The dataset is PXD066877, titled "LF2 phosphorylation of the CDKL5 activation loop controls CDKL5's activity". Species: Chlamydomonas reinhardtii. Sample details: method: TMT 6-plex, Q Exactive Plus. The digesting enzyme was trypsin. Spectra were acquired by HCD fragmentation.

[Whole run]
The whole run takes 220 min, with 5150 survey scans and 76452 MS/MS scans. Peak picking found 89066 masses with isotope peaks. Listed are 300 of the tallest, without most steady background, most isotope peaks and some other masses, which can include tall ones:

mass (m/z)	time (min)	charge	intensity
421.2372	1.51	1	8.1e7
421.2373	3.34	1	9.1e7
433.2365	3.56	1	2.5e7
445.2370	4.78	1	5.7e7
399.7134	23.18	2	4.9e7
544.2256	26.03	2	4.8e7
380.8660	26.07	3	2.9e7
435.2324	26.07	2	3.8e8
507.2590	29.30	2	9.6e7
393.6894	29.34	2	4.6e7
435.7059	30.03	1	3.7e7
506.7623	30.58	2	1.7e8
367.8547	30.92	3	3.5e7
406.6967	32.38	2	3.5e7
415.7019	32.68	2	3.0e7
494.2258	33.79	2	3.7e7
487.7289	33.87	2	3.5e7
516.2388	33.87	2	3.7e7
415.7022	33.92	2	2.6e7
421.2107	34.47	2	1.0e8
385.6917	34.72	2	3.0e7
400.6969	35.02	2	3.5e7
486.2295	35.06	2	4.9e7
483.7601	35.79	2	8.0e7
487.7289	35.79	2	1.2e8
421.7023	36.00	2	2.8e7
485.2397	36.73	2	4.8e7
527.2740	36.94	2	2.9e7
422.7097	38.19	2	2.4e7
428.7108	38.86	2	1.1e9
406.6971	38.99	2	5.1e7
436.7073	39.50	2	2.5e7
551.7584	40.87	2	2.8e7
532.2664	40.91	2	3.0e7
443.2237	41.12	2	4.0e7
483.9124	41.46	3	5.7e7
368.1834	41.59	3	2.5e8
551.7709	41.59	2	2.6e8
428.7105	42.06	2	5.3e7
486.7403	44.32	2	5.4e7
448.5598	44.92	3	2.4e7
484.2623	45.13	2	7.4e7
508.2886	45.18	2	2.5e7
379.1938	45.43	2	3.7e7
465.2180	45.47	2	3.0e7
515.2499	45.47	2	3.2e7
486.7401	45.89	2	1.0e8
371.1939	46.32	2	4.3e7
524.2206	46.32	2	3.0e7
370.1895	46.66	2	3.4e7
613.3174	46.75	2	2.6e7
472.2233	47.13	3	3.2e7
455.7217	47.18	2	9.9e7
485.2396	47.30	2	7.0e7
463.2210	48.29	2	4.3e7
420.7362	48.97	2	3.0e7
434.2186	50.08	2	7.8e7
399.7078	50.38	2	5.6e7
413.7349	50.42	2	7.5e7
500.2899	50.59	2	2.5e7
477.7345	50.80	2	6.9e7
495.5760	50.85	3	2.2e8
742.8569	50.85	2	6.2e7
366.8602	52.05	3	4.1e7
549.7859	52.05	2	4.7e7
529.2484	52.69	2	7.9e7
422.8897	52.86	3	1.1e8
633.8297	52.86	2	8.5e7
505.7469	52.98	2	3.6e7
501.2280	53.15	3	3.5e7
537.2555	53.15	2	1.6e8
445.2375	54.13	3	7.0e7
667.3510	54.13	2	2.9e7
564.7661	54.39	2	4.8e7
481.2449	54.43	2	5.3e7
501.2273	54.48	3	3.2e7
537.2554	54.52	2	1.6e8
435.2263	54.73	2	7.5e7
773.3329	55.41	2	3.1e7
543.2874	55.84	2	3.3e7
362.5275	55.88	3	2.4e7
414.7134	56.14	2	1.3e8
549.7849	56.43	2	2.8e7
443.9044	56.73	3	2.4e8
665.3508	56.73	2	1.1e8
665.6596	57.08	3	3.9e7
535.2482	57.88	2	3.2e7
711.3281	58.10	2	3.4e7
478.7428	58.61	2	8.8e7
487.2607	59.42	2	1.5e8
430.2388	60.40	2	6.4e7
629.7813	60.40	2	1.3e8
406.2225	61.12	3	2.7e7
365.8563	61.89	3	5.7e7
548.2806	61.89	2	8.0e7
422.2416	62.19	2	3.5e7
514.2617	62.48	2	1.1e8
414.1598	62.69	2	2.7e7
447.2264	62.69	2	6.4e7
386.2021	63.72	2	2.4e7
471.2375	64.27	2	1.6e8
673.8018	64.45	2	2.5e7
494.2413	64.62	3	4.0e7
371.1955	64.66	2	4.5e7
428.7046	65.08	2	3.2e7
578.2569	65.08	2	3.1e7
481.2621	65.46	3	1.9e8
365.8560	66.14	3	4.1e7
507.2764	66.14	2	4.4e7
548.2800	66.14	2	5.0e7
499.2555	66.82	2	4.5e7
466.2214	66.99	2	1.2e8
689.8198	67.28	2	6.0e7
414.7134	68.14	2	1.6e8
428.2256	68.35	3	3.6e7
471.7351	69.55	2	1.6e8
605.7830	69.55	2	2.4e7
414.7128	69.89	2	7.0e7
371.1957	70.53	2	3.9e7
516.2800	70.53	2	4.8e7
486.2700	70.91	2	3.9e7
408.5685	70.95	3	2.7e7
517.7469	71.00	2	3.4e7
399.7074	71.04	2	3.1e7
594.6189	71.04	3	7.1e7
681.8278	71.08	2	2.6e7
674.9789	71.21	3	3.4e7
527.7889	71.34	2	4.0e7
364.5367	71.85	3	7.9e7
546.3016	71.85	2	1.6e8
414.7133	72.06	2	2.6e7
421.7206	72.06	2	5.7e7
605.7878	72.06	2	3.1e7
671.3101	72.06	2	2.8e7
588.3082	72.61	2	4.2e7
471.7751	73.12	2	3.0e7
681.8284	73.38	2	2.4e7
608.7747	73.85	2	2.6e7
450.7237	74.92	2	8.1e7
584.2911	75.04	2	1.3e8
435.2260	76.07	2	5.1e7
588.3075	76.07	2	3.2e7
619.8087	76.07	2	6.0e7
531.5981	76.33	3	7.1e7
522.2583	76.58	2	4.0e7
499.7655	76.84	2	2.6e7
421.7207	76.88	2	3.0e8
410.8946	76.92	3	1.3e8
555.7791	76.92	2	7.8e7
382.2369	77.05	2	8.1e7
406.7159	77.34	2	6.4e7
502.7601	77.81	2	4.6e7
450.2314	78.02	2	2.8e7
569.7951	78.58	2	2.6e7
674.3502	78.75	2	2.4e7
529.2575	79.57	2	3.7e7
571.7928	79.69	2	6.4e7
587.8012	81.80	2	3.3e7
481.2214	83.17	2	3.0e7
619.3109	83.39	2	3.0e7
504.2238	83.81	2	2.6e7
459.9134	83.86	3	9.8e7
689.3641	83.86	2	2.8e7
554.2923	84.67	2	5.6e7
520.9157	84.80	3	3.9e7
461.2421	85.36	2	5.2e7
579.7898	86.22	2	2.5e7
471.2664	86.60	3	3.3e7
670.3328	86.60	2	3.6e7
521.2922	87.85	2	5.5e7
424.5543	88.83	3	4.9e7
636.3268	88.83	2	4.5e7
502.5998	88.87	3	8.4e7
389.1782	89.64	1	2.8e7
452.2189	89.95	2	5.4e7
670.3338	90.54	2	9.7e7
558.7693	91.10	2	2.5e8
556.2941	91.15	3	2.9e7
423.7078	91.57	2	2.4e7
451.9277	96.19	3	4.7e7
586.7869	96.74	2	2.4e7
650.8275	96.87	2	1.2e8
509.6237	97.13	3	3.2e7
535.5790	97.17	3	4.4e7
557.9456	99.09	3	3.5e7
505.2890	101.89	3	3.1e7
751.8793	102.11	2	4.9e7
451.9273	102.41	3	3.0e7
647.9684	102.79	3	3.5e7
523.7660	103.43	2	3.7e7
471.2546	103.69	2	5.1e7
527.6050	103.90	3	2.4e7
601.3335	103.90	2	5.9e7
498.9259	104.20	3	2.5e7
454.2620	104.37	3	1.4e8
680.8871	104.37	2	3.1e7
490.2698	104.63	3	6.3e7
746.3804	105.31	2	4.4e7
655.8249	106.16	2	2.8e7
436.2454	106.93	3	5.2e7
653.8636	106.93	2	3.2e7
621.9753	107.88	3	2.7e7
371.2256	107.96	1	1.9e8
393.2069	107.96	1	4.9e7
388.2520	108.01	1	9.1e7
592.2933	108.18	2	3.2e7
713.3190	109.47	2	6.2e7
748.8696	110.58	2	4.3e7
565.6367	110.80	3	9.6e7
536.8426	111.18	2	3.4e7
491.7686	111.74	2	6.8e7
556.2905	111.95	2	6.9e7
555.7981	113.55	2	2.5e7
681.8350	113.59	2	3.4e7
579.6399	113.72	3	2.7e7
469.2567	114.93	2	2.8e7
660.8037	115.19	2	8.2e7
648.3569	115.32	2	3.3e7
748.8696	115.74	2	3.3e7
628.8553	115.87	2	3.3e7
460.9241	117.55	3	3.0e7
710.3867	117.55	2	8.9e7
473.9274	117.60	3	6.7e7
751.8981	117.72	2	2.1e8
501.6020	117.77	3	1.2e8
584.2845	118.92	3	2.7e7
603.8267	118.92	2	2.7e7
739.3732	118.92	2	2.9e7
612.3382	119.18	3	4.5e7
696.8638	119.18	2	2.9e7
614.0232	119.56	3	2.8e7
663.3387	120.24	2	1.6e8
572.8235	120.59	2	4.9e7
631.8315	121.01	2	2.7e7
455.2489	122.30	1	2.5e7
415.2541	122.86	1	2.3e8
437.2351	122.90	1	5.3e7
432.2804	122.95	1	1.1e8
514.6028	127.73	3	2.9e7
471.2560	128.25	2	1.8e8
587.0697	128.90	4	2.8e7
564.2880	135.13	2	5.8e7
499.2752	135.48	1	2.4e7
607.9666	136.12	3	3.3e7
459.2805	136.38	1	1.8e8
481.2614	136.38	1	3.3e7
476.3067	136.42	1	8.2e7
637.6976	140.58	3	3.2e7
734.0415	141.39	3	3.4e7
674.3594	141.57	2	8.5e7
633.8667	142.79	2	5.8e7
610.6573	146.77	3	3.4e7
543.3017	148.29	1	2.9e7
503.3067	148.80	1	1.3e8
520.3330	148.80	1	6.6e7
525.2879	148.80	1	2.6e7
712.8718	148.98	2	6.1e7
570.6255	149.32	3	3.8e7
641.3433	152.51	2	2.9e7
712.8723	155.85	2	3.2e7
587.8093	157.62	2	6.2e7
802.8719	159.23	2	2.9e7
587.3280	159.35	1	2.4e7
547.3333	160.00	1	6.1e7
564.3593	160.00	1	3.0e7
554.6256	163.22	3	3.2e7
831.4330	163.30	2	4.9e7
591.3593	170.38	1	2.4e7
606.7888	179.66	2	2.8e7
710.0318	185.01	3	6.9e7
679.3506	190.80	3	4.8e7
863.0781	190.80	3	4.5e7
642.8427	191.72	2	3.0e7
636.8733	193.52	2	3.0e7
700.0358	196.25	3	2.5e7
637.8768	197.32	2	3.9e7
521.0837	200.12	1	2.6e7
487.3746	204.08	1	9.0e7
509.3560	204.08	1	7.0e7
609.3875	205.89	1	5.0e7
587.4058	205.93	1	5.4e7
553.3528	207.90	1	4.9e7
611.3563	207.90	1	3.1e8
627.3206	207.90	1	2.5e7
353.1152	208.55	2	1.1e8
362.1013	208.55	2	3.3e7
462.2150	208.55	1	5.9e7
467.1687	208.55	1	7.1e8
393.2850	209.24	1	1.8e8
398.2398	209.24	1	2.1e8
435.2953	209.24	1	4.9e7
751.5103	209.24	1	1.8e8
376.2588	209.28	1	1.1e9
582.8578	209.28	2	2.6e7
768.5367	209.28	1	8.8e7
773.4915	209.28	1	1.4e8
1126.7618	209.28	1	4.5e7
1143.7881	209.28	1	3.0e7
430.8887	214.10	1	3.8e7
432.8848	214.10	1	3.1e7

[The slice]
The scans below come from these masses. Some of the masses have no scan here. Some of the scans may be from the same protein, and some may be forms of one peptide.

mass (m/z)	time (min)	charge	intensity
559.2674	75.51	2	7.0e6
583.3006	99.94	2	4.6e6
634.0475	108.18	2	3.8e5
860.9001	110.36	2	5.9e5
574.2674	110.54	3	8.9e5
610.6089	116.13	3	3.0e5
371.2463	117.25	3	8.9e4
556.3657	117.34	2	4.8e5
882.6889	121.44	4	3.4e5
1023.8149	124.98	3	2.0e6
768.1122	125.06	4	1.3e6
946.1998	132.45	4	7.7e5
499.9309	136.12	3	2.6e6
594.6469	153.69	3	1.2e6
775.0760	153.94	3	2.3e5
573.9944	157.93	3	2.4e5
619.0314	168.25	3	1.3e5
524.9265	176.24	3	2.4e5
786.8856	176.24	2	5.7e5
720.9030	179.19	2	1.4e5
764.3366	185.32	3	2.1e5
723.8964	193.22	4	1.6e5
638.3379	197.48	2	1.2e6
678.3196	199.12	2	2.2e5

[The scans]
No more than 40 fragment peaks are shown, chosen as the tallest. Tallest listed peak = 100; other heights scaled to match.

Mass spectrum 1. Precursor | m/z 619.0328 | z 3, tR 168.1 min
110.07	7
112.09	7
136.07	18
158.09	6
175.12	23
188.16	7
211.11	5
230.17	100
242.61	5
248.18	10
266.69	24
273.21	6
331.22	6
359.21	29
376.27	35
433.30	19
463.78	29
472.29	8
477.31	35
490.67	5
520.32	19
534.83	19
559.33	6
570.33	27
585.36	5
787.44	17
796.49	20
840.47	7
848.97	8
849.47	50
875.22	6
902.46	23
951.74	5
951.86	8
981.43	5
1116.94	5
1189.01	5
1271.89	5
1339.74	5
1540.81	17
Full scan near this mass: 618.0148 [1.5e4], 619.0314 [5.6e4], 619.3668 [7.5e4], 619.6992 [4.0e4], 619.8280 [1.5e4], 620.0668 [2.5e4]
Assignments:
376.27 → y1+ +K(tmt)
433.30 → y2+ +G
477.31 → y4++ +YK(tmt)
534.83 → y5++ +D
359.21 → b1+ +(tmt)-E
472.29 → b2+ +I
559.33 → b3+ +S
787.44 → b5+ +LD
902.46 → b6+ +D
331.22 → a1+
136.07 → imm(Y)
230.17 → tag ion
Leading candidate: (tmt)-EISLDDYK(tmt)GK(tmt) [secure]

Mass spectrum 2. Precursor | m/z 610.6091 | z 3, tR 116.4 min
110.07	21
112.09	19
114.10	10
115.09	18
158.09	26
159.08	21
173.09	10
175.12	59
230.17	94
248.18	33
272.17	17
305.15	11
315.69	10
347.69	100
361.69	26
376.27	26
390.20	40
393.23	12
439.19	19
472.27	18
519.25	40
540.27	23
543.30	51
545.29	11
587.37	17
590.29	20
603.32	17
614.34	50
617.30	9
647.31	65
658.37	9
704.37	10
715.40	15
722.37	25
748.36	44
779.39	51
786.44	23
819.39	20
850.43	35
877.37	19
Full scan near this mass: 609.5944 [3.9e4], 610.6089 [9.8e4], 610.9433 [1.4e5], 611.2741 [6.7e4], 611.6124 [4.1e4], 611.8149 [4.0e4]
Assignments:
175.12 → y1+ +R
272.17 → y2+ +P
722.37 → y5+ +RYM
361.69 → y5++
390.20 → b1+ +(tmt)-C(cam)
158.09 → y1-NH3+
112.09 → imm(R-NH3)
230.17 → tag ion
Leading candidate: (tmt)-C(cam)M(ox)SFIGS(ph)RYMPR [outside chance]; alternatively (tmt)-C(cam)M(ox)S(ph)FIGSRYMPR [outside chance]; alternatively (tmt)-C(cam)MS(ph)FIGSRYM(ox)PR [outside chance]

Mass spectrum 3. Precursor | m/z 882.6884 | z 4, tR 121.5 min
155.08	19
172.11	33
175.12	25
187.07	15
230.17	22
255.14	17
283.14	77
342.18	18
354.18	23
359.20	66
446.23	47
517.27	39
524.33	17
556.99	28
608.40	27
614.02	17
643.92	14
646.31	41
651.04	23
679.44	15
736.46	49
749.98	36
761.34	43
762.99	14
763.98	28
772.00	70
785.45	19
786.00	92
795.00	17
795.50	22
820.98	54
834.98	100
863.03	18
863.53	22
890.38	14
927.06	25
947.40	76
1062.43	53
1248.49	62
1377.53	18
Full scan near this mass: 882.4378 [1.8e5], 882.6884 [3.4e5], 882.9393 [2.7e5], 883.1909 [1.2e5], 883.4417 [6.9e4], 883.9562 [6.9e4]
Assignments:
175.12 → y1+ +R
359.20 → y3+ +PS
446.23 → y4+ +S
517.27 → y5+ +A
646.31 → y6+ +E
761.34 → y7+ +D
890.38 → y8+ +E
947.40 → y9+ +G
1062.43 → y10+ +D
1248.49 → y12+ +GE
1377.53 → y13+ +E
785.45 → b9++
834.98 → b10++ +V
556.99 → b10+++
651.04 → b13+++ +PGQ
342.18 → y3-NH3+
608.40 → b5-H3PO4++
643.92 → b6-H3PO4++
679.44 → b7-H3PO4++
736.46 → b9-H3PO4++
786.00 → b10-H3PO4++
863.03 → b12-H3PO4++
927.06 → b13-H3PO4++
155.08 → internal PG
187.07 → internal EG
283.14 → internal PGQ
354.18 → internal PGQA
230.17 → tag ion
863.53 → b12-H3PO4++ 13C
Leading candidate: (tmt)-T(ph)K(tmt)K(tmt)TSAAGGVPGQAGAEGEDGEDEASPSR as its M+1 isotope [uncertain]; alternatively (tmt)-TK(tmt)K(tmt)TS(ph)AAGGVPGQAGAEGEDGEDEASPSR as its M+1 isotope [outside chance]; alternatively (tmt)-TK(tmt)K(tmt)T(ph)SAAGGVPGQAGAEGEDGEDEASPSR as its M+1 isotope [outside chance]

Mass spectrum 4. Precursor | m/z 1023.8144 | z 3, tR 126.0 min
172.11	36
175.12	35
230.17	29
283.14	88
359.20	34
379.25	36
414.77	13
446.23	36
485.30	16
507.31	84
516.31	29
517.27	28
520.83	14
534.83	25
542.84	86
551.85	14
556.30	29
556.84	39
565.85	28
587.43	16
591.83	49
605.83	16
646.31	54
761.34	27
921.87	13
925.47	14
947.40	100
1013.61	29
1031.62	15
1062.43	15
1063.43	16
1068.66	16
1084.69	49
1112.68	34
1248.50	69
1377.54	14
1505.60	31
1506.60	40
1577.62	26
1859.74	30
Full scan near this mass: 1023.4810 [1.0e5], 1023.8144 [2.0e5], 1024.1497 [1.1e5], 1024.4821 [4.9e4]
Assignments:
175.12 → y1+ +R
359.20 → y3+ +PS
446.23 → y4+ +S
517.27 → y5+ +A
646.31 → y6+ +E
761.34 → y7+ +D
947.40 → y9+ +GE
1062.43 → y10+ +D
1248.50 → y12+ +GE
1377.54 → y13+ +E
1505.60 → y15+ +GA
587.43 → b1+ +(tmt)-K(tmt)
556.30 → b7++
605.83 → b8++ +V
379.25 → b3-H3PO4++
414.77 → b4-H3PO4++
1013.61 → b7-H3PO4+
507.31 → b7-H3PO4++
1112.68 → b8-H3PO4+
556.84 → b8-H3PO4++
283.14 → internal PGQ
230.17 → tag ion
1063.43 → y10+ 13C
1506.60 → y15+ 13C
Leading candidate: (tmt)-K(tmt)TS(ph)AAGGVPGQAGAEGEDGEDEASPSR as its M+1 isotope [favoured]; alternatively (tmt)-K(tmt)T(ph)SAAGGVPGQAGAEGEDGEDEASPSR as its M+1 isotope [outside chance]

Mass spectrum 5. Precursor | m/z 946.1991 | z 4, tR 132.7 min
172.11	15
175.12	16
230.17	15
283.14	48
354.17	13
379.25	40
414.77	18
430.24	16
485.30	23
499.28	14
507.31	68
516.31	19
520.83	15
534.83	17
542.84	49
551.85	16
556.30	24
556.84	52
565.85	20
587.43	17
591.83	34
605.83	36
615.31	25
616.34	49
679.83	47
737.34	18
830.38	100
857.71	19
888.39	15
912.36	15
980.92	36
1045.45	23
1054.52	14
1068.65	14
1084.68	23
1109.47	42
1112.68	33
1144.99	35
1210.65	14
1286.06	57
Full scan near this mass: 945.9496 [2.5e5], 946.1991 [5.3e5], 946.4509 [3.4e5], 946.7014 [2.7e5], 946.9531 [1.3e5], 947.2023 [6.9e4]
Assignments:
175.12 → y1+ +R
430.24 → y4+ +PTG
616.34 → y6+ +VS
615.31 → y12++
679.83 → y13++ +E
737.34 → y14++ +D
830.38 → y16++ +GE
980.92 → y19++ +GED
1045.45 → y20++ +E
1109.47 → y22++ +GA
1144.99 → y23++ +A
1286.06 → y26++ +PGQ
857.71 → y26+++
587.43 → b1+ +(tmt)-K(tmt)
499.28 → b5++
556.30 → b7++ +GG
1210.65 → b8+ +V
605.83 → b8++
1054.52 → y10-NH3+
379.25 → b3-H3PO4++
414.77 → b4-H3PO4++
507.31 → b7-H3PO4++
1112.68 → b8-H3PO4+
556.84 → b8-H3PO4++
283.14 → internal PGQ
354.17 → internal PGQA
230.17 → tag ion
Leading candidate: (tmt)-K(tmt)TS(ph)AAGGVPGQAGAEGEDGEDEASPSRDVSPTGR as its M+1 isotope [favoured]; alternatively (tmt)-K(tmt)T(ph)SAAGGVPGQAGAEGEDGEDEASPSRDVSPTGR as its M+1 isotope [outside chance]

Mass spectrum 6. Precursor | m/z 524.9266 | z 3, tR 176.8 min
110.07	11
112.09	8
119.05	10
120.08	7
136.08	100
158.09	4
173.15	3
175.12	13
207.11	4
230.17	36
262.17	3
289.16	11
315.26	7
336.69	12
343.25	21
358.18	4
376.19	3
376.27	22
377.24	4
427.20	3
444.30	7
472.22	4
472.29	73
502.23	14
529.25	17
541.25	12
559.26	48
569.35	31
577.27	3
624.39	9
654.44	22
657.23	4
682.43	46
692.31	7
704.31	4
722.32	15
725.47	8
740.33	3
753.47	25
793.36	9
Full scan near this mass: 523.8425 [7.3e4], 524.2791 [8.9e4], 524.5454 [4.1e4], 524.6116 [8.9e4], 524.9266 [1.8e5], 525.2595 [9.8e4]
Assignments:
175.12 → y1+ +R
289.16 → y3+ +GG
376.19 → y4+ +S
657.23 → y7+ +GGS(ph)
343.25 → b1+ +(tmt)-L
472.29 → b2+ +E
569.35 → b3+ +P
682.43 → b4+ +L
753.47 → b5+ +A
158.09 → y1-NH3+
358.18 → y4-H2O+
502.23 → y6-H3PO4+
559.26 → y7-H3PO4+
722.32 → y8-H3PO4+
793.36 → y9-H3PO4+
315.26 → a1+
444.30 → a2+
654.44 → a4+
725.47 → a5+
112.09 → imm(R-NH3)
136.08 → imm(Y)
230.17 → tag ion
Leading candidate: (tmt)-LEPLAYGGS(ph)SGGR [favoured]; alternatively (tmt)-LEPLAYGGSS(ph)GGR [outside chance]

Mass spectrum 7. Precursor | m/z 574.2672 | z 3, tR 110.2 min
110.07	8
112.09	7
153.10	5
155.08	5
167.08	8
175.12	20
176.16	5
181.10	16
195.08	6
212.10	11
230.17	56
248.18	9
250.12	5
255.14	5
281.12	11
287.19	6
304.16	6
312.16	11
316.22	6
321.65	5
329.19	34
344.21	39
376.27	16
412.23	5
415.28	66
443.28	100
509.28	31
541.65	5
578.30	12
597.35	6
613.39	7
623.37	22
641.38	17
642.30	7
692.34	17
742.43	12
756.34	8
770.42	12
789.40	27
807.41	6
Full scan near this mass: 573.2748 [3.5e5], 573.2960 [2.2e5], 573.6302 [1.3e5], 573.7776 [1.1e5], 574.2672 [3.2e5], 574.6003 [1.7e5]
Assignments:
175.12 → y1+ +R
329.19 → y3+ +PG
287.19 → b1+ +(tmt)-G
344.21 → b2+ +G
443.28 → b3+ +V
641.38 → b5+ +PT
770.42 → b6+ +E
312.16 → y3-NH3+
412.23 → y4-CH4SO+
509.28 → y5-CH4SO+
642.30 → y6-H3PO4+
321.65 → y6-H3PO4++
756.34 → y7-H3PO4+
623.37 → b5-H2O+
316.22 → a2+
415.28 → a3+
613.39 → a5+
742.43 → a6+
155.08 → internal PG
212.10 → internal PN
112.09 → imm(R-NH3)
230.17 → tag ion
Leading candidate: (tmt)-GGVPTEPNS(ph)PM(ox)PGR [secure]

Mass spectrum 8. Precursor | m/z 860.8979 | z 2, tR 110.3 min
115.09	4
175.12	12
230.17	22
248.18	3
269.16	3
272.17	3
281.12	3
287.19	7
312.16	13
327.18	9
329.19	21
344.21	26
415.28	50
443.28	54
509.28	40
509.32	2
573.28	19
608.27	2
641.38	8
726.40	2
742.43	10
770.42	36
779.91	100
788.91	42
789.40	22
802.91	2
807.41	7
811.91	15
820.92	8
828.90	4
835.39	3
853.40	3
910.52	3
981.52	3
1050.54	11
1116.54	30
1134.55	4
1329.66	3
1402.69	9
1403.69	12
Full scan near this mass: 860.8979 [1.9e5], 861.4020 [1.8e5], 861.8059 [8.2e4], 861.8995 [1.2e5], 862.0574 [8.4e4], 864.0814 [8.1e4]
Same neutral mass as scan 7, in a different charge state and at about the same time. Shared peaks include that scan's b1+, b2+, b3+, b5+, b6+, y1+ and y3+.
Assignments:
175.12 → y1+ +R
329.19 → y3+ +PG
573.28 → y5+ +PM(ox)
287.19 → b1+ +(tmt)-G
344.21 → b2+ +G
443.28 → b3+ +V
641.38 → b5+ +PT
770.42 → b6+ +E
981.52 → b8+ +PN
312.16 → y3-NH3+
509.28 → y5-CH4SO+
853.40 → y8-H3PO4+
1050.54 → b9-H3PO4+
415.28 → a3+
742.43 → a6+
811.91 → p-H3PO4++
828.90 → p-CH4SO++
230.17 → tag ion
Leading candidate: (tmt)-GGVPTEPNS(ph)PM(ox)PGR [secure]

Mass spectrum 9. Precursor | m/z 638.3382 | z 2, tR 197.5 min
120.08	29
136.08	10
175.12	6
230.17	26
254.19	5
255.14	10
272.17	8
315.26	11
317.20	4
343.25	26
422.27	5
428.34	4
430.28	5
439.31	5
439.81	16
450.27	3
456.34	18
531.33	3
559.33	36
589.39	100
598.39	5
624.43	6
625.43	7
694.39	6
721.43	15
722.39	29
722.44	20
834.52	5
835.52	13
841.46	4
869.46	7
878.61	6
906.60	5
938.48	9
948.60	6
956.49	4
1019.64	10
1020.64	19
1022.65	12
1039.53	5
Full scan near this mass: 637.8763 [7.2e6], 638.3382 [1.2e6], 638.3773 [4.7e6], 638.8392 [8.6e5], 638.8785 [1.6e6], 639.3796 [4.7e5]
Assignments:
317.20 → b1+ +(tmt)-S
430.28 → b2+ +L
559.33 → b3+ +E
722.39 → b4+ +Y
869.46 → b5+ +F
956.49 → b6+ +S
938.48 → b6-H2O+
1039.53 → b7-H2O+
531.33 → a3+
694.39 → a4+
841.46 → a5+
120.08 → imm(F)
136.08 → imm(Y)
230.17 → tag ion
Leading candidate: (tmt)-SLEYFSTLS [secure]

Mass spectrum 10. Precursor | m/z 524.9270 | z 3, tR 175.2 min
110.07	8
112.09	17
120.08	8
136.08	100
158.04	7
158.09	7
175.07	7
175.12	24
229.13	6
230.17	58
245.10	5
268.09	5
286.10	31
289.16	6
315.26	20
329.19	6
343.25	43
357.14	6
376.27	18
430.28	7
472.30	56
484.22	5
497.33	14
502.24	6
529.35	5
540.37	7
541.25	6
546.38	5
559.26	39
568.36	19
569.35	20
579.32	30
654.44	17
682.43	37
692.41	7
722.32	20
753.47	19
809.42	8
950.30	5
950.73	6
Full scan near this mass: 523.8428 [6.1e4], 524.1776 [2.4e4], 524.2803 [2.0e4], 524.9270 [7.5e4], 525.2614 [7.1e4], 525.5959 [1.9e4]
Assignments:
175.12 → y1+ +R
289.16 → y3+ +GG
343.25 → b1+ +(tmt)-L
472.30 → b2+ +E
569.35 → b3+ +P
682.43 → b4+ +L
753.47 → b5+ +A
158.09 → y1-NH3+
502.24 → y6-H3PO4+
559.26 → y7-H3PO4+
722.32 → y8-H3PO4+
315.26 → a1+
654.44 → a4+
112.09 → imm(R-NH3)
136.08 → imm(Y)
230.17 → tag ion
Leading candidate: (tmt)-LEPLAYGGSS(ph)GGR [uncertain]; alternatively (tmt)-LEPLAYGGS(ph)SGGR [uncertain]

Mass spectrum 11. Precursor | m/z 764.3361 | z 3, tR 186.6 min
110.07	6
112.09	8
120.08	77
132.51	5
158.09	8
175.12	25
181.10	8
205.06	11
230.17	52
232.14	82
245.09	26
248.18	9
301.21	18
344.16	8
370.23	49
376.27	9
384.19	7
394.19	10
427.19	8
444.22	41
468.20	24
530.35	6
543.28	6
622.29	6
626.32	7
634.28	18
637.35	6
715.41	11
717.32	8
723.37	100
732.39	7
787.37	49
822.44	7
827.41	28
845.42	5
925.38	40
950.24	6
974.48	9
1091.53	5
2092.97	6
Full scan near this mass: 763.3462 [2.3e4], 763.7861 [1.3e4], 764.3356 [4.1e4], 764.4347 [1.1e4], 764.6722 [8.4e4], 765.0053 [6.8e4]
Assignments:
175.12 → y1+ +R
232.14 → y2+ +G
444.22 → y4+ +PD
543.28 → y5+ +V
787.37 → y7+ +PM(ox)
394.19 → y7++
301.21 → b1+ +(tmt)-A
468.20 → b2+ +S(ph)
925.38 → b7+
158.09 → y1-NH3+
427.19 → y4-NH3+
626.32 → y6-CH4SO+
723.37 → y7-CH4SO+
822.44 → y8-CH4SO+
370.23 → b2-H3PO4+
634.28 → b4-H2O+
827.41 → b7-H3PO4+
974.48 → b8-H3PO4+
205.06 → internal M(ox)G
245.09 → internal PM(ox)
344.16 → internal VPM(ox)
112.09 → imm(R-NH3)
120.08 → imm(F)
230.17 → tag ion
Leading candidate: (tmt)-AS(ph)PSTGDFM(ox)GEVPM(ox)VPDGR [secure]

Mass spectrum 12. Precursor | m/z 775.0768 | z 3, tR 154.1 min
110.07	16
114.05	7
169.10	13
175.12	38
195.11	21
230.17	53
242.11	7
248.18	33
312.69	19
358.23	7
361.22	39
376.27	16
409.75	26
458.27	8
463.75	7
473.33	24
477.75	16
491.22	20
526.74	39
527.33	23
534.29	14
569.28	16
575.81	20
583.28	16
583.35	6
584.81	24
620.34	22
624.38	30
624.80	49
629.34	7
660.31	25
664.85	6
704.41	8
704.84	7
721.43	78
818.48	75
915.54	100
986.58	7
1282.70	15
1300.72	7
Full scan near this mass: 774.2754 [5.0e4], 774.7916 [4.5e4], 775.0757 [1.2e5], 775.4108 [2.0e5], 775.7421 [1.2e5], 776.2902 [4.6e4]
Assignments:
175.12 → y1+ +R
527.33 → y5+
624.38 → y6+ +P
312.69 → y6++
721.43 → y7+ +P
361.22 → y7++
818.48 → y8+ +P
409.75 → y8++
915.54 → y9+ +P
458.27 → y9++
986.58 → y10+ +A
358.23 → b1+ +(tmt)-Q
491.22 → b7++
526.74 → b8++ +A
583.28 → b9++ +L
704.84 → b12++ +TAA
704.41 → y7-NH3+
583.35 → b3-H3PO4+
477.75 → b8-H3PO4++
534.29 → b9-H3PO4++
584.81 → b10-H3PO4++
624.80 → b10-H2O++
620.34 → b11-H3PO4++
660.31 → b11-H2O++
169.10 → internal AP
195.11 → internal PP
230.17 → tag ion
Leading candidate: (tmt)-QRS(ph)GEGGALTAAPPPPPLAAR [secure]

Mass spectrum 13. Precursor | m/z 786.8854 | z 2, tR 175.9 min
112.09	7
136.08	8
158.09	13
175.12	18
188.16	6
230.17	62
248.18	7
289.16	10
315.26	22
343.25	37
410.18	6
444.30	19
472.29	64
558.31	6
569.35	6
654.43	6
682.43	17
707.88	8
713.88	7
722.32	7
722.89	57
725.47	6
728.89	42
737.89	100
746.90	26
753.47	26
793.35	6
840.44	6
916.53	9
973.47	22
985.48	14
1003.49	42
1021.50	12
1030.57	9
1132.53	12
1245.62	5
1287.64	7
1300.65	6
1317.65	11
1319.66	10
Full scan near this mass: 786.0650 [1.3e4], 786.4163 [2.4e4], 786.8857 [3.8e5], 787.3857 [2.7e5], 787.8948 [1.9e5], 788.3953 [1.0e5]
Assignments:
175.12 → y1+ +R
289.16 → y3+ +GG
343.25 → b1+ +(tmt)-L
472.29 → b2+ +E
569.35 → b3+ +P
682.43 → b4+ +L
753.47 → b5+ +A
916.53 → b6+ +Y
1030.57 → b8+ +GG
158.09 → y1-NH3+
722.32 → y8-H3PO4+
793.35 → y9-H3PO4+
1003.49 → y11-H3PO4+
1132.53 → y12-H3PO4+
315.26 → a1+
444.30 → a2+
654.43 → a4+
725.47 → a5+
737.89 → p-H3PO4++
112.09 → imm(R-NH3)
136.08 → imm(Y)
230.17 → tag ion
Leading candidate: (tmt)-LEPLAYGGSS(ph)GGR [favoured]; alternatively (tmt)-LEPLAYGGS(ph)SGGR [outside chance]

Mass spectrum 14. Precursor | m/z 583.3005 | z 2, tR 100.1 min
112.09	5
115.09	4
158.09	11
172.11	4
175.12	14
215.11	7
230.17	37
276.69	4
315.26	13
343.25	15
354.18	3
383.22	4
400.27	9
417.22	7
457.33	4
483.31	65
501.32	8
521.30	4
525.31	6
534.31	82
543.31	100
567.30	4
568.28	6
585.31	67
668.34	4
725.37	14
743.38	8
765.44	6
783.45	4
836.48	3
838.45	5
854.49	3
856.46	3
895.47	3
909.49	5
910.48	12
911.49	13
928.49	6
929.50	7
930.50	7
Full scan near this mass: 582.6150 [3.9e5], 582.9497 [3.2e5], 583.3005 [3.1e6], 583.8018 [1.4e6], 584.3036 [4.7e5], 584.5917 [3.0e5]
Assignments:
175.12 → y1+ +R
417.22 → y5+
585.31 → y7+ +PA
343.25 → b1+ +(tmt)-L
400.27 → b2+ +G
158.09 → y1-NH3+
215.11 → y2-NH3+
568.28 → y7-NH3+
668.34 → y8-H3PO4+
725.37 → y9-H3PO4+
483.31 → b3-H3PO4+
765.44 → b7-H3PO4+
836.48 → b8-H3PO4+
315.26 → a1+
534.31 → p-H3PO4++
354.18 → internal PAGGA
112.09 → imm(R-NH3)
230.17 → tag ion
Leading candidate: (tmt)-LGT(ph)PAGGAGR [secure]

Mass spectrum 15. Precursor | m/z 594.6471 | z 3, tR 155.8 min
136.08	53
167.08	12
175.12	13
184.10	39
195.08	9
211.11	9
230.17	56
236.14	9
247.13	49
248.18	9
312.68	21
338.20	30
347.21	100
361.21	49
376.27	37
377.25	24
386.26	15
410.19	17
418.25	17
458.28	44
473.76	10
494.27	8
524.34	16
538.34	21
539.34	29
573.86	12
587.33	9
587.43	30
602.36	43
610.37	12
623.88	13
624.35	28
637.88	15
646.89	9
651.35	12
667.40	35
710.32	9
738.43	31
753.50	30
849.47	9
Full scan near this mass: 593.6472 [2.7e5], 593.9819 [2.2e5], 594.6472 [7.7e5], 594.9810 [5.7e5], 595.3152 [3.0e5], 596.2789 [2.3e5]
Assignments: -
Leading candidate: no reliable match

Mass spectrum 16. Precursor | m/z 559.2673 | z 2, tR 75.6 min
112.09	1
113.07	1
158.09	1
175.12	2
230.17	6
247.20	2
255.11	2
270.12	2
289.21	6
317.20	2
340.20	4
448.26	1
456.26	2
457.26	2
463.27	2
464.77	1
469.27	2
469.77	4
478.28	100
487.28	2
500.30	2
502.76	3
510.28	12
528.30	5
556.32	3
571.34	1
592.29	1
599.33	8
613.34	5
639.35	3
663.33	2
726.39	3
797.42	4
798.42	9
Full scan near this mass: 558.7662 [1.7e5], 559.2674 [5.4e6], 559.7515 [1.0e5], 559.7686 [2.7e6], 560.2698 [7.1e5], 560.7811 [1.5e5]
Assignments:
175.12 → y1+ +R
317.20 → b1+ +(tmt)-S
592.29 → b4+ +M(ox)GA
663.33 → b5+ +A
158.09 → y1-NH3+
255.11 → y4-NH3++
556.32 → y6-H3PO4+
457.26 → b3-CH4SO+
528.30 → b4-CH4SO+
599.33 → b5-CH4SO+
289.21 → a1+
510.28 → p-H3PO4++
112.09 → imm(R-NH3)
230.17 → tag ion
Leading candidate: (tmt)-SM(ox)GAALS(ph)R [probable]

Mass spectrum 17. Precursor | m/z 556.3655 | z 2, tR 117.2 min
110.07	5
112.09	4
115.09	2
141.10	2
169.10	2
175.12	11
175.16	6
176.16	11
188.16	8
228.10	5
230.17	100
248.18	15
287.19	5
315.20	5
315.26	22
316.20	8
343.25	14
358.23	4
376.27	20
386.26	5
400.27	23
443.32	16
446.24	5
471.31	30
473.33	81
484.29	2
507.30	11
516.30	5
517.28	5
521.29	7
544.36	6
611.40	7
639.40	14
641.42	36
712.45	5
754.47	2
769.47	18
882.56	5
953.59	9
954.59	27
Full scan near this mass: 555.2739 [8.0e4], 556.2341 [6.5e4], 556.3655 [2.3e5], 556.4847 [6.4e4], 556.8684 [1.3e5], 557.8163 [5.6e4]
Assignments:
376.27 → y1+ +K(tmt)
473.33 → y2+ +P
544.36 → y3+ +A
641.42 → y4+ +P
712.45 → y5+ +A
769.47 → y6+ +G
343.25 → b1+ +(tmt)-I
400.27 → b2+ +G
471.31 → b3+ +A
639.40 → b5+ +PA
315.26 → a1+
443.32 → a3+
611.40 → a5+
141.10 → internal AP-CO
169.10 → internal AP
230.17 → tag ion
Leading candidate: (tmt)-IGAPAPK(tmt) [secure]

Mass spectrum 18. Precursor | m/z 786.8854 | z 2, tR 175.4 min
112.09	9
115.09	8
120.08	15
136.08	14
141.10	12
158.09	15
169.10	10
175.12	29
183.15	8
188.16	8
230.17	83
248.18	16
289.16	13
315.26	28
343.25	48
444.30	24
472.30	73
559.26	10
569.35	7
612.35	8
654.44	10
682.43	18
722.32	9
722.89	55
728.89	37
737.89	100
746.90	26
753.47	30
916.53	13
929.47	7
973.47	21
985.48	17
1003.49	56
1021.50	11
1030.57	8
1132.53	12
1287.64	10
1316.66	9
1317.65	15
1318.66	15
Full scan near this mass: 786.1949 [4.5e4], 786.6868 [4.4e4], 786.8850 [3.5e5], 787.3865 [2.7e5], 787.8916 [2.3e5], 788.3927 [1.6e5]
Assignments:
175.12 → y1+ +R
289.16 → y3+ +GG
343.25 → b1+ +(tmt)-L
472.30 → b2+ +E
569.35 → b3+ +P
682.43 → b4+ +L
753.47 → b5+ +A
916.53 → b6+ +Y
1030.57 → b8+ +GG
158.09 → y1-NH3+
559.26 → y7-H3PO4+
722.32 → y8-H3PO4+
1003.49 → y11-H3PO4+
1132.53 → y12-H3PO4+
315.26 → a1+
444.30 → a2+
654.44 → a4+
737.89 → p-H3PO4++
112.09 → imm(R-NH3)
136.08 → imm(Y)
230.17 → tag ion
Leading candidate: (tmt)-LEPLAYGGSS(ph)GGR [favoured]; alternatively (tmt)-LEPLAYGGS(ph)SGGR [outside chance]

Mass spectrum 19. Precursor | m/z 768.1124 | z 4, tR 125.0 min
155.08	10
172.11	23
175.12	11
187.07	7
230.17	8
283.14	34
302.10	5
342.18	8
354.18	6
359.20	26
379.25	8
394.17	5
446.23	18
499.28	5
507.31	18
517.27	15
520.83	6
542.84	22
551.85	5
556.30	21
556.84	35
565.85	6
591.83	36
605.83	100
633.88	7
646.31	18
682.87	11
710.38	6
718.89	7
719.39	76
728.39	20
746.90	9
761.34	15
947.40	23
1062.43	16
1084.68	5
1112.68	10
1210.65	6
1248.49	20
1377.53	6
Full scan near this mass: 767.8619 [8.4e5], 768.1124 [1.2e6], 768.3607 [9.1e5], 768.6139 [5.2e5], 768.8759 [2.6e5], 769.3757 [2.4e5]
Assignments:
175.12 → y1+ +R
359.20 → y3+ +PS
446.23 → y4+ +S
517.27 → y5+ +A
646.31 → y6+ +E
761.34 → y7+ +D
947.40 → y9+ +GE
1062.43 → y10+ +D
1248.49 → y12+ +GE
1377.53 → y13+ +E
499.28 → b5++
556.30 → b7++ +GG
1210.65 → b8+ +V
605.83 → b8++
682.87 → b10++ +PG
746.90 → b11++ +Q
342.18 → y3-NH3+
379.25 → b3-H3PO4++
507.31 → b7-H3PO4++
1112.68 → b8-H3PO4+
556.84 → b8-H3PO4++
633.88 → b10-H3PO4++
155.08 → internal PG
187.07 → internal EG
283.14 → internal PGQ
302.10 → internal GED
354.18 → internal PGQA
230.17 → tag ion
Leading candidate: (tmt)-K(tmt)TS(ph)AAGGVPGQAGAEGEDGEDEASPSR as its M+1 isotope [favoured]; alternatively (tmt)-K(tmt)T(ph)SAAGGVPGQAGAEGEDGEDEASPSR as its M+1 isotope [outside chance]

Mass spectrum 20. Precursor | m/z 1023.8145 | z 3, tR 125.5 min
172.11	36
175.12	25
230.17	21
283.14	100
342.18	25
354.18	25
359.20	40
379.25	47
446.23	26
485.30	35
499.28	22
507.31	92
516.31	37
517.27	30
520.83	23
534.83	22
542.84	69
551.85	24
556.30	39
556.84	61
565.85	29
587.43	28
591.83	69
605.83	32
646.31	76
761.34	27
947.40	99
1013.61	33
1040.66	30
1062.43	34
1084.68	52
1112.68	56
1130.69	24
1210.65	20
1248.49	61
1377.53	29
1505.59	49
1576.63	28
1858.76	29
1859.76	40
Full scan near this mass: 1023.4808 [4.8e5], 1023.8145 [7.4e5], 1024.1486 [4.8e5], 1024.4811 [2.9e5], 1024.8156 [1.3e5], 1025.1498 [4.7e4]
Assignments:
175.12 → y1+ +R
359.20 → y3+ +PS
446.23 → y4+ +S
517.27 → y5+ +A
646.31 → y6+ +E
761.34 → y7+ +D
947.40 → y9+ +GE
1062.43 → y10+ +D
1248.49 → y12+ +GE
1377.53 → y13+ +E
1505.59 → y15+ +GA
1576.63 → y16+ +A
1858.76 → y19+ +PGQ
587.43 → b1+ +(tmt)-K(tmt)
499.28 → b5++
556.30 → b7++ +GG
1210.65 → b8+ +V
605.83 → b8++
342.18 → y3-NH3+
379.25 → b3-H3PO4++
1013.61 → b7-H3PO4+
507.31 → b7-H3PO4++
1112.68 → b8-H3PO4+
556.84 → b8-H3PO4++
283.14 → internal PGQ
354.18 → internal PGQA
230.17 → tag ion
1859.76 → y19+ 13C
Leading candidate: (tmt)-K(tmt)TS(ph)AAGGVPGQAGAEGEDGEDEASPSR as its M+1 isotope [probable]; alternatively (tmt)-K(tmt)T(ph)SAAGGVPGQAGAEGEDGEDEASPSR as its M+1 isotope [outside chance]

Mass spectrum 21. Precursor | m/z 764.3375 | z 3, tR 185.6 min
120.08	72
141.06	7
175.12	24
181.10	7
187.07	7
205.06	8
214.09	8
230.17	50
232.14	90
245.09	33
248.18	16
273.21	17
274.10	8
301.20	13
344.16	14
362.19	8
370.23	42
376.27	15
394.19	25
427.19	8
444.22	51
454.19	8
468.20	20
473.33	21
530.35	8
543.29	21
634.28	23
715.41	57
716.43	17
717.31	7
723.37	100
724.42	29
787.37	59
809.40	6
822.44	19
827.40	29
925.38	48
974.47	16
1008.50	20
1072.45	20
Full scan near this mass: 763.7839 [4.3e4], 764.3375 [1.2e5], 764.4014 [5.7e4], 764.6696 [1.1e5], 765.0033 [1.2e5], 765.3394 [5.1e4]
The same precursor as scan 11. Shared peaks include that scan's b2+, b7+, y1+, y2+, y4+, y5+, y7+ and y7++.
Assignments:
175.12 → y1+ +R
232.14 → y2+ +G
444.22 → y4+ +PD
543.29 → y5+ +V
787.37 → y7+ +PM(ox)
394.19 → y7++
301.20 → b1+ +(tmt)-A
468.20 → b2+ +S(ph)
925.38 → b7+
1072.45 → b8+ +F
427.19 → y4-NH3+
723.37 → y7-CH4SO+
362.19 → y7-CH4SO++
822.44 → y8-CH4SO+
1008.50 → y10-CH4SO+
370.23 → b2-H3PO4+
634.28 → b4-H2O+
827.40 → b7-H3PO4+
974.47 → b8-H3PO4+
273.21 → a1+
187.07 → internal GE
205.06 → internal M(ox)G
245.09 → internal PM(ox)
274.10 → internal TGD
344.16 → internal VPM(ox)
120.08 → imm(F)
230.17 → tag ion
Leading candidate: (tmt)-AS(ph)PSTGDFM(ox)GEVPM(ox)VPDGR [secure]

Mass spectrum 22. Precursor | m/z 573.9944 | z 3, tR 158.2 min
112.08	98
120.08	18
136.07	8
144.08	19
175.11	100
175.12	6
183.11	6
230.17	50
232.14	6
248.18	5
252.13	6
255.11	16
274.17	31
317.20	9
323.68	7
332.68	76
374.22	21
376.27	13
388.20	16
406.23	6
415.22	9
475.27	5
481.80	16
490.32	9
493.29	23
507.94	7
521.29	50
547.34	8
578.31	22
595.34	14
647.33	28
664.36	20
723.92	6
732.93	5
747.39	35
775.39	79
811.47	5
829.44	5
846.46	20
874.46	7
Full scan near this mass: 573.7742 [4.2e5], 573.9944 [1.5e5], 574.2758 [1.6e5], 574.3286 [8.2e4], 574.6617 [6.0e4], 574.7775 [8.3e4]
Assignments:
376.27 → y1+ +K(tmt)
490.32 → y3+ +GG
481.80 → b4++
120.08 → imm(F)
230.17 → tag ion
Leading candidate: (tmt)-LK(tmt)FDS(ph)TGGK(tmt) [uncertain]; alternatively (tmt)-LK(tmt)FDST(ph)GGK(tmt) [uncertain]

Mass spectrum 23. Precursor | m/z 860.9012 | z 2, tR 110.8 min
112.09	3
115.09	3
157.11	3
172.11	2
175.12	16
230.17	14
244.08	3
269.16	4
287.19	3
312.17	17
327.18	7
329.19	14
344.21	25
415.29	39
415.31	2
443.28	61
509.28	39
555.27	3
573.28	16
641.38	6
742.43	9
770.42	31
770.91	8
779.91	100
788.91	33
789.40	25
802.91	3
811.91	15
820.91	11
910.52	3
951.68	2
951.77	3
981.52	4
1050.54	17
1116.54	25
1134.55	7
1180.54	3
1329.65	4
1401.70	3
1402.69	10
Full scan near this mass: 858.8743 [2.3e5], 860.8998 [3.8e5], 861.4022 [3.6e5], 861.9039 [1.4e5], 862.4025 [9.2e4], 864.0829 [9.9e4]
The same precursor as scan 8. The peaks in common include that scan's b2+, b3+, b5+, b6+, b8+, y1+, y3+ and y5+.
Assignments:
175.12 → y1+ +R
329.19 → y3+ +PG
573.28 → y5+ +PM(ox)
287.19 → b1+ +(tmt)-G
344.21 → b2+ +G
443.28 → b3+ +V
641.38 → b5+ +PT
770.42 → b6+ +E
981.52 → b8+ +PN
157.11 → y1-H2O+
312.17 → y3-NH3+
509.28 → y5-CH4SO+
1180.54 → y11-H3PO4+
1050.54 → b9-H3PO4+
415.29 → a3+
742.43 → a6+
811.91 → p-H3PO4++
112.09 → imm(R-NH3)
230.17 → tag ion
Leading candidate: (tmt)-GGVPTEPNS(ph)PM(ox)PGR [secure]

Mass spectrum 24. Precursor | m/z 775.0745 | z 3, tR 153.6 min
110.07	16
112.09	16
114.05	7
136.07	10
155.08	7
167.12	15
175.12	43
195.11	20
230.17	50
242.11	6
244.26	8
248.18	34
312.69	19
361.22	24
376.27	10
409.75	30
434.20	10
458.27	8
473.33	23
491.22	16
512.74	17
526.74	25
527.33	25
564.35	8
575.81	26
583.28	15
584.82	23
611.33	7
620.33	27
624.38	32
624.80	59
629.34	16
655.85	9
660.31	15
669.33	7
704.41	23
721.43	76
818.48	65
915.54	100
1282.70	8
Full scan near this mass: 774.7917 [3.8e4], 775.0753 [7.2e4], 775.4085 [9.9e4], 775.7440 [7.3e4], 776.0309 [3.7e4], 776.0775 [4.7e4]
The same precursor as scan 12. Shared peaks include that scan's y6+, y6++, y7+, y7++, y8+, y8++, y9+ and y9++.
Assignments:
175.12 → y1+ +R
527.33 → y5+
624.38 → y6+ +P
312.69 → y6++
721.43 → y7+ +P
361.22 → y7++
818.48 → y8+ +P
409.75 → y8++
915.54 → y9+ +P
458.27 → y9++
434.20 → b5++
491.22 → b7++ +GG
526.74 → b8++ +A
583.28 → b9++ +L
669.33 → b11++ +TA
704.41 → y7-NH3+
584.82 → b10-H3PO4++
624.80 → b10-H2O++
620.33 → b11-H3PO4++
660.31 → b11-H2O++
655.85 → b12-H3PO4++
167.12 → internal PP-CO
195.11 → internal PP
112.09 → imm(R-NH3)
230.17 → tag ion
Leading candidate: (tmt)-QRS(ph)GEGGALTAAPPPPPLAAR [secure]

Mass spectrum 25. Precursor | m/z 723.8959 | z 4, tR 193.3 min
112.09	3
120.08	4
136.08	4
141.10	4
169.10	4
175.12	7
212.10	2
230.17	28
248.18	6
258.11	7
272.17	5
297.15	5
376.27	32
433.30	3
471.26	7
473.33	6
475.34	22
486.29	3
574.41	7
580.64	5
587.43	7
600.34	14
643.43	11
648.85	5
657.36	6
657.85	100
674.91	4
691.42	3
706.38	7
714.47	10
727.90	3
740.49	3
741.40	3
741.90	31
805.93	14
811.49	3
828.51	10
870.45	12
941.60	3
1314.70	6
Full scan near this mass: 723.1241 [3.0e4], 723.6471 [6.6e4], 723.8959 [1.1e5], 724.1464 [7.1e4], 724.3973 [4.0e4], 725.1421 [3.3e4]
Assignments:
376.27 → y1+ +K(tmt)
475.34 → y2+ +V
574.41 → y3+ +V
741.40 → y4+ +S(ph)
587.43 → b1+ +(tmt)-K(tmt)
600.34 → b9++
1314.70 → b10+ +D
657.85 → b10++
706.38 → b11++ +P
741.90 → b12++ +A
805.93 → b13++ +Q
870.45 → b14++ +E
643.43 → y4-H3PO4+
714.47 → y5-H3PO4+
828.51 → y6-H3PO4+
941.60 → y7-H3PO4+
648.85 → b10-H2O++
141.10 → internal PA-CO
169.10 → internal PA
258.11 → internal QE
297.15 → internal PAQ
230.17 → tag ion
Leading candidate: (tmt)-K(tmt)PAGTGGGDDPAQELLNAS(ph)VVK(tmt) as its M+1 isotope [secure]

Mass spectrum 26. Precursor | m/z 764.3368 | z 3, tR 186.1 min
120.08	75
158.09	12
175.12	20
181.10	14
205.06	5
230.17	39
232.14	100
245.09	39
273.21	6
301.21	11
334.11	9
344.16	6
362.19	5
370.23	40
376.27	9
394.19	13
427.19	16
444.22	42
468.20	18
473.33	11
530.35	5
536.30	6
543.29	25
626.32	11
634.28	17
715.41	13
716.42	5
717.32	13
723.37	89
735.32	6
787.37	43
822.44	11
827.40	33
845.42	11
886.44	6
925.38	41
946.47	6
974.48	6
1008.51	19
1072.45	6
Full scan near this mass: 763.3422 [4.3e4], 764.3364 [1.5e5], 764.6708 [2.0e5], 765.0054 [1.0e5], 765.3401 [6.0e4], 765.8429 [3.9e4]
Same precursor as scan 21. Shared peaks include scan 21's b7+, b8+, y1+, y2+, y4+, y5+, y7+ and y7++.
Assignments:
175.12 → y1+ +R
232.14 → y2+ +G
444.22 → y4+ +PD
543.29 → y5+ +V
787.37 → y7+ +PM(ox)
394.19 → y7++
886.44 → y8+ +V
301.21 → b1+ +(tmt)-A
468.20 → b2+ +S(ph)
925.38 → b7+
1072.45 → b8+ +F
158.09 → y1-NH3+
427.19 → y4-NH3+
626.32 → y6-CH4SO+
723.37 → y7-CH4SO+
362.19 → y7-CH4SO++
822.44 → y8-CH4SO+
1008.51 → y10-CH4SO+
370.23 → b2-H3PO4+
634.28 → b4-H2O+
735.32 → b5-H2O+
827.40 → b7-H3PO4+
974.48 → b8-H3PO4+
273.21 → a1+
205.06 → internal M(ox)G
245.09 → internal PM(ox)
334.11 → internal M(ox)GE
344.16 → internal VPM(ox)
120.08 → imm(F)
230.17 → tag ion
Leading candidate: (tmt)-AS(ph)PSTGDFM(ox)GEVPM(ox)VPDGR [secure]

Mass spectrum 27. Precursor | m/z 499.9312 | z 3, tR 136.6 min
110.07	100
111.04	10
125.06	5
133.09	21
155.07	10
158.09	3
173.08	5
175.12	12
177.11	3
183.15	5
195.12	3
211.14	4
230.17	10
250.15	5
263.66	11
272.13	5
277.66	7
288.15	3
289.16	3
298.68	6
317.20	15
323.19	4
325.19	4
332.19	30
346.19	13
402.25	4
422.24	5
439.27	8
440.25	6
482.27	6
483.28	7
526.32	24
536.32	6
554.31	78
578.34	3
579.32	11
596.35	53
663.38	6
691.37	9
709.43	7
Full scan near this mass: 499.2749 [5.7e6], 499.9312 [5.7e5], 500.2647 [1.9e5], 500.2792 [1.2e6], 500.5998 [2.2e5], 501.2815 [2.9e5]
Assignments:
175.12 → y1+ +R
289.16 → y2+ +N
402.25 → y3+ +L
250.15 → y4++ +P
596.35 → y5+ +P
298.68 → y5++
709.43 → y6+ +L
317.20 → b1+ +(tmt)-S
158.09 → y1-NH3+
272.13 → y2-NH3+
482.27 → y4-NH3+
579.32 → y5-NH3+
483.28 → b3-H3PO4+
554.31 → b4-H3PO4+
691.37 → b5-H3PO4+
346.19 → b5-H3PO4++
183.15 → internal LP-CO
211.14 → internal LP
325.19 → internal PLN
422.24 → internal PPLN
110.07 → imm(H)
230.17 → tag ion
Leading candidate: (tmt)-SPS(ph)AHLPPLNR [probable]

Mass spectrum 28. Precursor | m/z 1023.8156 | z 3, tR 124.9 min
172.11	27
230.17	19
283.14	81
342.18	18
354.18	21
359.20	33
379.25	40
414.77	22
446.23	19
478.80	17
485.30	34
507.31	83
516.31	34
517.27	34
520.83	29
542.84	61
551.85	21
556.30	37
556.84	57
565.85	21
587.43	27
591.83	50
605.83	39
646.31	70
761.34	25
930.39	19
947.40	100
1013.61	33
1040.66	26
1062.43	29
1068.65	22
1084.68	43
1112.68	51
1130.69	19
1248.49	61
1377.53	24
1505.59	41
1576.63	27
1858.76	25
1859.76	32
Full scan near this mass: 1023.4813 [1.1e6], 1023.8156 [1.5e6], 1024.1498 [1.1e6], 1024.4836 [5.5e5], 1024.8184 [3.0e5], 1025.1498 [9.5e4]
Assignments:
359.20 → y3+ +PSR
446.23 → y4+ +S
517.27 → y5+ +A
646.31 → y6+ +E
761.34 → y7+ +D
947.40 → y9+ +GE
1062.43 → y10+ +D
1248.49 → y12+ +GE
1377.53 → y13+ +E
1505.59 → y15+ +GA
1576.63 → y16+ +A
1858.76 → y19+ +PGQ
587.43 → b1+ +(tmt)-K(tmt)
556.30 → b7++
605.83 → b8++ +V
342.18 → y3-NH3+
379.25 → b3-H3PO4++
414.77 → b4-H3PO4++
478.80 → b6-H3PO4++
1013.61 → b7-H3PO4+
507.31 → b7-H3PO4++
1112.68 → b8-H3PO4+
556.84 → b8-H3PO4++
283.14 → internal PGQ
354.18 → internal PGQA
230.17 → tag ion
1859.76 → y19+ 13C
Leading candidate: (tmt)-K(tmt)TS(ph)AAGGVPGQAGAEGEDGEDEASPSR as its M+1 isotope [favoured]; alternatively (tmt)-K(tmt)T(ph)SAAGGVPGQAGAEGEDGEDEASPSR as its M+1 isotope [outside chance]

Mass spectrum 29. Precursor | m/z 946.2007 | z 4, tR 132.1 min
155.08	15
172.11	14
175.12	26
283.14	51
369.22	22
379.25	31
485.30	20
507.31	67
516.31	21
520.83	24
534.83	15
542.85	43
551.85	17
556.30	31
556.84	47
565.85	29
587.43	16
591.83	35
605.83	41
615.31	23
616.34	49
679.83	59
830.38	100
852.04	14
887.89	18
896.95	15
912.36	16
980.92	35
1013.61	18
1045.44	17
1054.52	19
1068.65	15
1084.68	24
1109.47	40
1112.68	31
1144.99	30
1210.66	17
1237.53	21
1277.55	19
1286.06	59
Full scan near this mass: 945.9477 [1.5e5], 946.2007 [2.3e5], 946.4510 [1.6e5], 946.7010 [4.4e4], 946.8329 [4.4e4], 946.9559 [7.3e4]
Assignments:
175.12 → y1+ +R
616.34 → y6+
615.31 → y12++
679.83 → y13++ +E
830.38 → y16++ +GED
887.89 → y17++ +D
980.92 → y19++ +GE
1045.44 → y20++ +E
1109.47 → y22++ +GA
1144.99 → y23++ +A
1237.53 → y25++ +GQ
1286.06 → y26++ +P
587.43 → b1+ +(tmt)-K(tmt)
556.30 → b7++
1210.66 → b8+ +V
605.83 → b8++
1054.52 → y10-NH3+
1277.55 → y26-NH3++
379.25 → b3-H3PO4++
1013.61 → b7-H3PO4+
507.31 → b7-H3PO4++
1112.68 → b8-H3PO4+
556.84 → b8-H3PO4++
155.08 → internal PG
283.14 → internal PGQ
Leading candidate: (tmt)-K(tmt)TS(ph)AAGGVPGQAGAEGEDGEDEASPSRDVSPTGR as its M+1 isotope [favoured]; alternatively (tmt)-K(tmt)T(ph)SAAGGVPGQAGAEGEDGEDEASPSRDVSPTGR as its M+1 isotope [outside chance]

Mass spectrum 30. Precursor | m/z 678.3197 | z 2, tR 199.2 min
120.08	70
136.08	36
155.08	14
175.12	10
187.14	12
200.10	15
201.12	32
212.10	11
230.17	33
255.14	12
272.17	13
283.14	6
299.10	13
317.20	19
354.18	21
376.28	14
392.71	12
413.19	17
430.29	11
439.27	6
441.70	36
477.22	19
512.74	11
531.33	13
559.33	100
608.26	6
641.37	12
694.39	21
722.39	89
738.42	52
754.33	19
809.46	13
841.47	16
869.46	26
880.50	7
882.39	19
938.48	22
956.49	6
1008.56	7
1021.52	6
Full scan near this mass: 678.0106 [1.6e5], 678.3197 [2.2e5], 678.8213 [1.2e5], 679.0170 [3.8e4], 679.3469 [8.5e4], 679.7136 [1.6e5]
Relative to scan 9, the neutral mass is about 79.96 Da heavier. Shared peaks include scan 9's b1+, b2+, b3+, b4+, b5+ and b6+.
Assignments:
299.10 → y2+ +LS(ph)
317.20 → b1+ +(tmt)-S
430.29 → b2+ +L
559.33 → b3+ +E
722.39 → b4+ +Y
869.46 → b5+ +F
956.49 → b6+ +S
201.12 → y2-H3PO4+
938.48 → b6-H2O+
531.33 → a3+
694.39 → a4+
841.47 → a5+
120.08 → imm(F)
136.08 → imm(Y)
230.17 → tag ion
Leading candidate: (tmt)-SLEYFSTLS(ph) [uncertain]; alternatively (tmt)-SLEYFST(ph)LS [outside chance]

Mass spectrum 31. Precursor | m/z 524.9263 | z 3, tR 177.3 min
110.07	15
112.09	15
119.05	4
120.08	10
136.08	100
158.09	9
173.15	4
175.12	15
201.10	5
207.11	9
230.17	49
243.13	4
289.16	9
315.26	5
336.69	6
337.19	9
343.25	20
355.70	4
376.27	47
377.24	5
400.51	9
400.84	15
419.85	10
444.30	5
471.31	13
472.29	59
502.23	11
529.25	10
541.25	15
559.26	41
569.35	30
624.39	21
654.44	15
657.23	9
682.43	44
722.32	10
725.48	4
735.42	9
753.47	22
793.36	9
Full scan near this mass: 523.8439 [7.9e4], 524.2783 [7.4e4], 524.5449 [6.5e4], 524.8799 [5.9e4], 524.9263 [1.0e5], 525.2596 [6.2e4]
Assignments:
175.12 → y1+ +R
289.16 → y3+ +GG
657.23 → y7+
343.25 → b1+ +(tmt)-L
472.29 → b2+ +E
569.35 → b3+ +P
682.43 → b4+ +L
753.47 → b5+ +A
158.09 → y1-NH3+
502.23 → y6-H3PO4+
559.26 → y7-H3PO4+
722.32 → y8-H3PO4+
793.36 → y9-H3PO4+
315.26 → a1+
444.30 → a2+
654.44 → a4+
725.48 → a5+
112.09 → imm(R-NH3)
136.08 → imm(Y)
230.17 → tag ion
Leading candidate: (tmt)-LEPLAYGGSS(ph)GGR [uncertain]; alternatively (tmt)-LEPLAYGGS(ph)SGGR [uncertain]

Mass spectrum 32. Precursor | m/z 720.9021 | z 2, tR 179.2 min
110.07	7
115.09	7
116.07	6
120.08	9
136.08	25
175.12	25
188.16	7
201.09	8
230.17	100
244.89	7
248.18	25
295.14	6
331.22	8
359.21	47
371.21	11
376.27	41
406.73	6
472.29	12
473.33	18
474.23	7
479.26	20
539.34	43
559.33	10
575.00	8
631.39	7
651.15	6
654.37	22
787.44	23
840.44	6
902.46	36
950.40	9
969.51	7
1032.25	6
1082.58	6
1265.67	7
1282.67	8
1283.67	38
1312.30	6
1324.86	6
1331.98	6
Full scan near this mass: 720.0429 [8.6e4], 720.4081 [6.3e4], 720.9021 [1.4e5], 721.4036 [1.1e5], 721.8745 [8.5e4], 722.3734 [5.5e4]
Compared with scan 1, this peptide measures about 414.29 Da lighter. Shared peaks include that scan's b1+, b2+, b3+, b5+, b6+ and y1+.
Assignments:
376.27 → y1+ +K(tmt)
539.34 → y2+ +Y
654.37 → y3+ +D
969.51 → y6+ +SLD
1082.58 → y7+ +I
359.21 → b1+ +(tmt)-E
472.29 → b2+ +I
559.33 → b3+ +S
787.44 → b5+ +LD
902.46 → b6+ +D
331.22 → a1+
136.08 → imm(Y)
230.17 → tag ion
Leading candidate: (tmt)-EISLDDYK(tmt) [secure]

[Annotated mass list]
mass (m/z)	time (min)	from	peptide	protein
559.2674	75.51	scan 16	(tmt)-SM(ox)GAALS(ph)R	Flagellar associated protein (A0A2K3E0D7)
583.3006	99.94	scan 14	(tmt)-LGT(ph)PAGGAGR	Flagellar associated protein (A0A2K3E0D7)
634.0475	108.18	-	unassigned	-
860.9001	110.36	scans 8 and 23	(tmt)-GGVPTEPNS(ph)PM(ox)PGR	Flagellar associated protein (A0A2K3E0D7)
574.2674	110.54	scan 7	(tmt)-GGVPTEPNS(ph)PM(ox)PGR	Flagellar associated protein (A0A2K3E0D7)
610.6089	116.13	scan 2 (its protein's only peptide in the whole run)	(tmt)-C(cam)M(ox)SFIGS(ph)RYMPR (only a guess)	BTB domain-containing protein (A0A2K3CV28), if the peptide is right (rests on one peptide)
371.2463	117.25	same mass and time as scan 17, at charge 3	(tmt)-IGAPAPK(tmt)	Peroxiredoxin (A8I2V3)
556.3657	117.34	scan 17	(tmt)-IGAPAPK(tmt)	Peroxiredoxin (A8I2V3)
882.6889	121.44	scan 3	(tmt)-T(ph)K(tmt)K(tmt)TSAAGGVPGQAGAEGEDGEDEASPSR as its M+1 isotope (site uncertain)	Flagellar associated protein (A0A2K3E0D7)
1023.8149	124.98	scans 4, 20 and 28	(tmt)-K(tmt)TS(ph)AAGGVPGQAGAEGEDGEDEASPSR as its M+1 isotope (site uncertain)	Flagellar associated protein (A0A2K3E0D7)
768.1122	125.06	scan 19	(tmt)-K(tmt)TS(ph)AAGGVPGQAGAEGEDGEDEASPSR as its M+1 isotope (site uncertain)	Flagellar associated protein (A0A2K3E0D7)
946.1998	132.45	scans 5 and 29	(tmt)-K(tmt)TS(ph)AAGGVPGQAGAEGEDGEDEASPSRDVSPTGR as its M+1 isotope (site uncertain)	Flagellar associated protein (A0A2K3E0D7)
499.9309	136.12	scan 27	(tmt)-SPS(ph)AHLPPLNR	Flagellar associated protein (A0A2K3E0D7)
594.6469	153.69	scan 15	unassigned	-
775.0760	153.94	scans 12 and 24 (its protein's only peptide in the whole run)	(tmt)-QRS(ph)GEGGALTAAPPPPPLAAR	Uncharacterized protein (A0A2K3E2A3) (rests on one peptide)
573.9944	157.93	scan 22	(tmt)-LK(tmt)FDS(ph)TGGK(tmt) (site uncertain)	Flagellar associated protein (A0A2K3E0D7)
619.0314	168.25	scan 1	(tmt)-EISLDDYK(tmt)GK(tmt)	Peroxiredoxin (A8I2V3)
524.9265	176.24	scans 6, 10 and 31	(tmt)-LEPLAYGGS(ph)SGGR (site uncertain)	Flagellar associated protein (A0A2K3E0D7)
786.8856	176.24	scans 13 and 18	(tmt)-LEPLAYGGSS(ph)GGR (site uncertain)	Flagellar associated protein (A0A2K3E0D7)
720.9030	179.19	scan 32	(tmt)-EISLDDYK(tmt)	Peroxiredoxin (A8I2V3)
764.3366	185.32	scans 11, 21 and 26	(tmt)-AS(ph)PSTGDFM(ox)GEVPM(ox)VPDGR	Flagellar associated protein (A0A2K3E0D7)
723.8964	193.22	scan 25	(tmt)-K(tmt)PAGTGGGDDPAQELLNAS(ph)VVK(tmt) as its M+1 isotope	Flagellar associated protein (A0A2K3E0D7)
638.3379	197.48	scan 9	(tmt)-SLEYFSTLS	Peroxiredoxin (A8I2V3)
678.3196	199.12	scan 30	(tmt)-SLEYFSTLS(ph) (site uncertain)	Peroxiredoxin (A8I2V3)

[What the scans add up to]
- Scans 1, 9, 17, 30 and 32: 4 peptides of Peroxiredoxin (CHLRE_02g114600v5, A8I2V3). These scans cover residues 5-11, 24-33 and 190-198 of its 198 residues.
- Scans 3, 4, 5, 6, 7, 8, 10, 11, 13, 14, 16, 18, 19, 20, 21, 22, 23, 25, 26, 27, 28, 29 and 31: 11 peptides of Flagellar associated protein (CHLRE_02g077600v5, A0A2K3E0D7). These scans cover residues 20-62, 1336-1345, 1800-1835, 1846-1853 and 1895-1939 of its 1939 residues.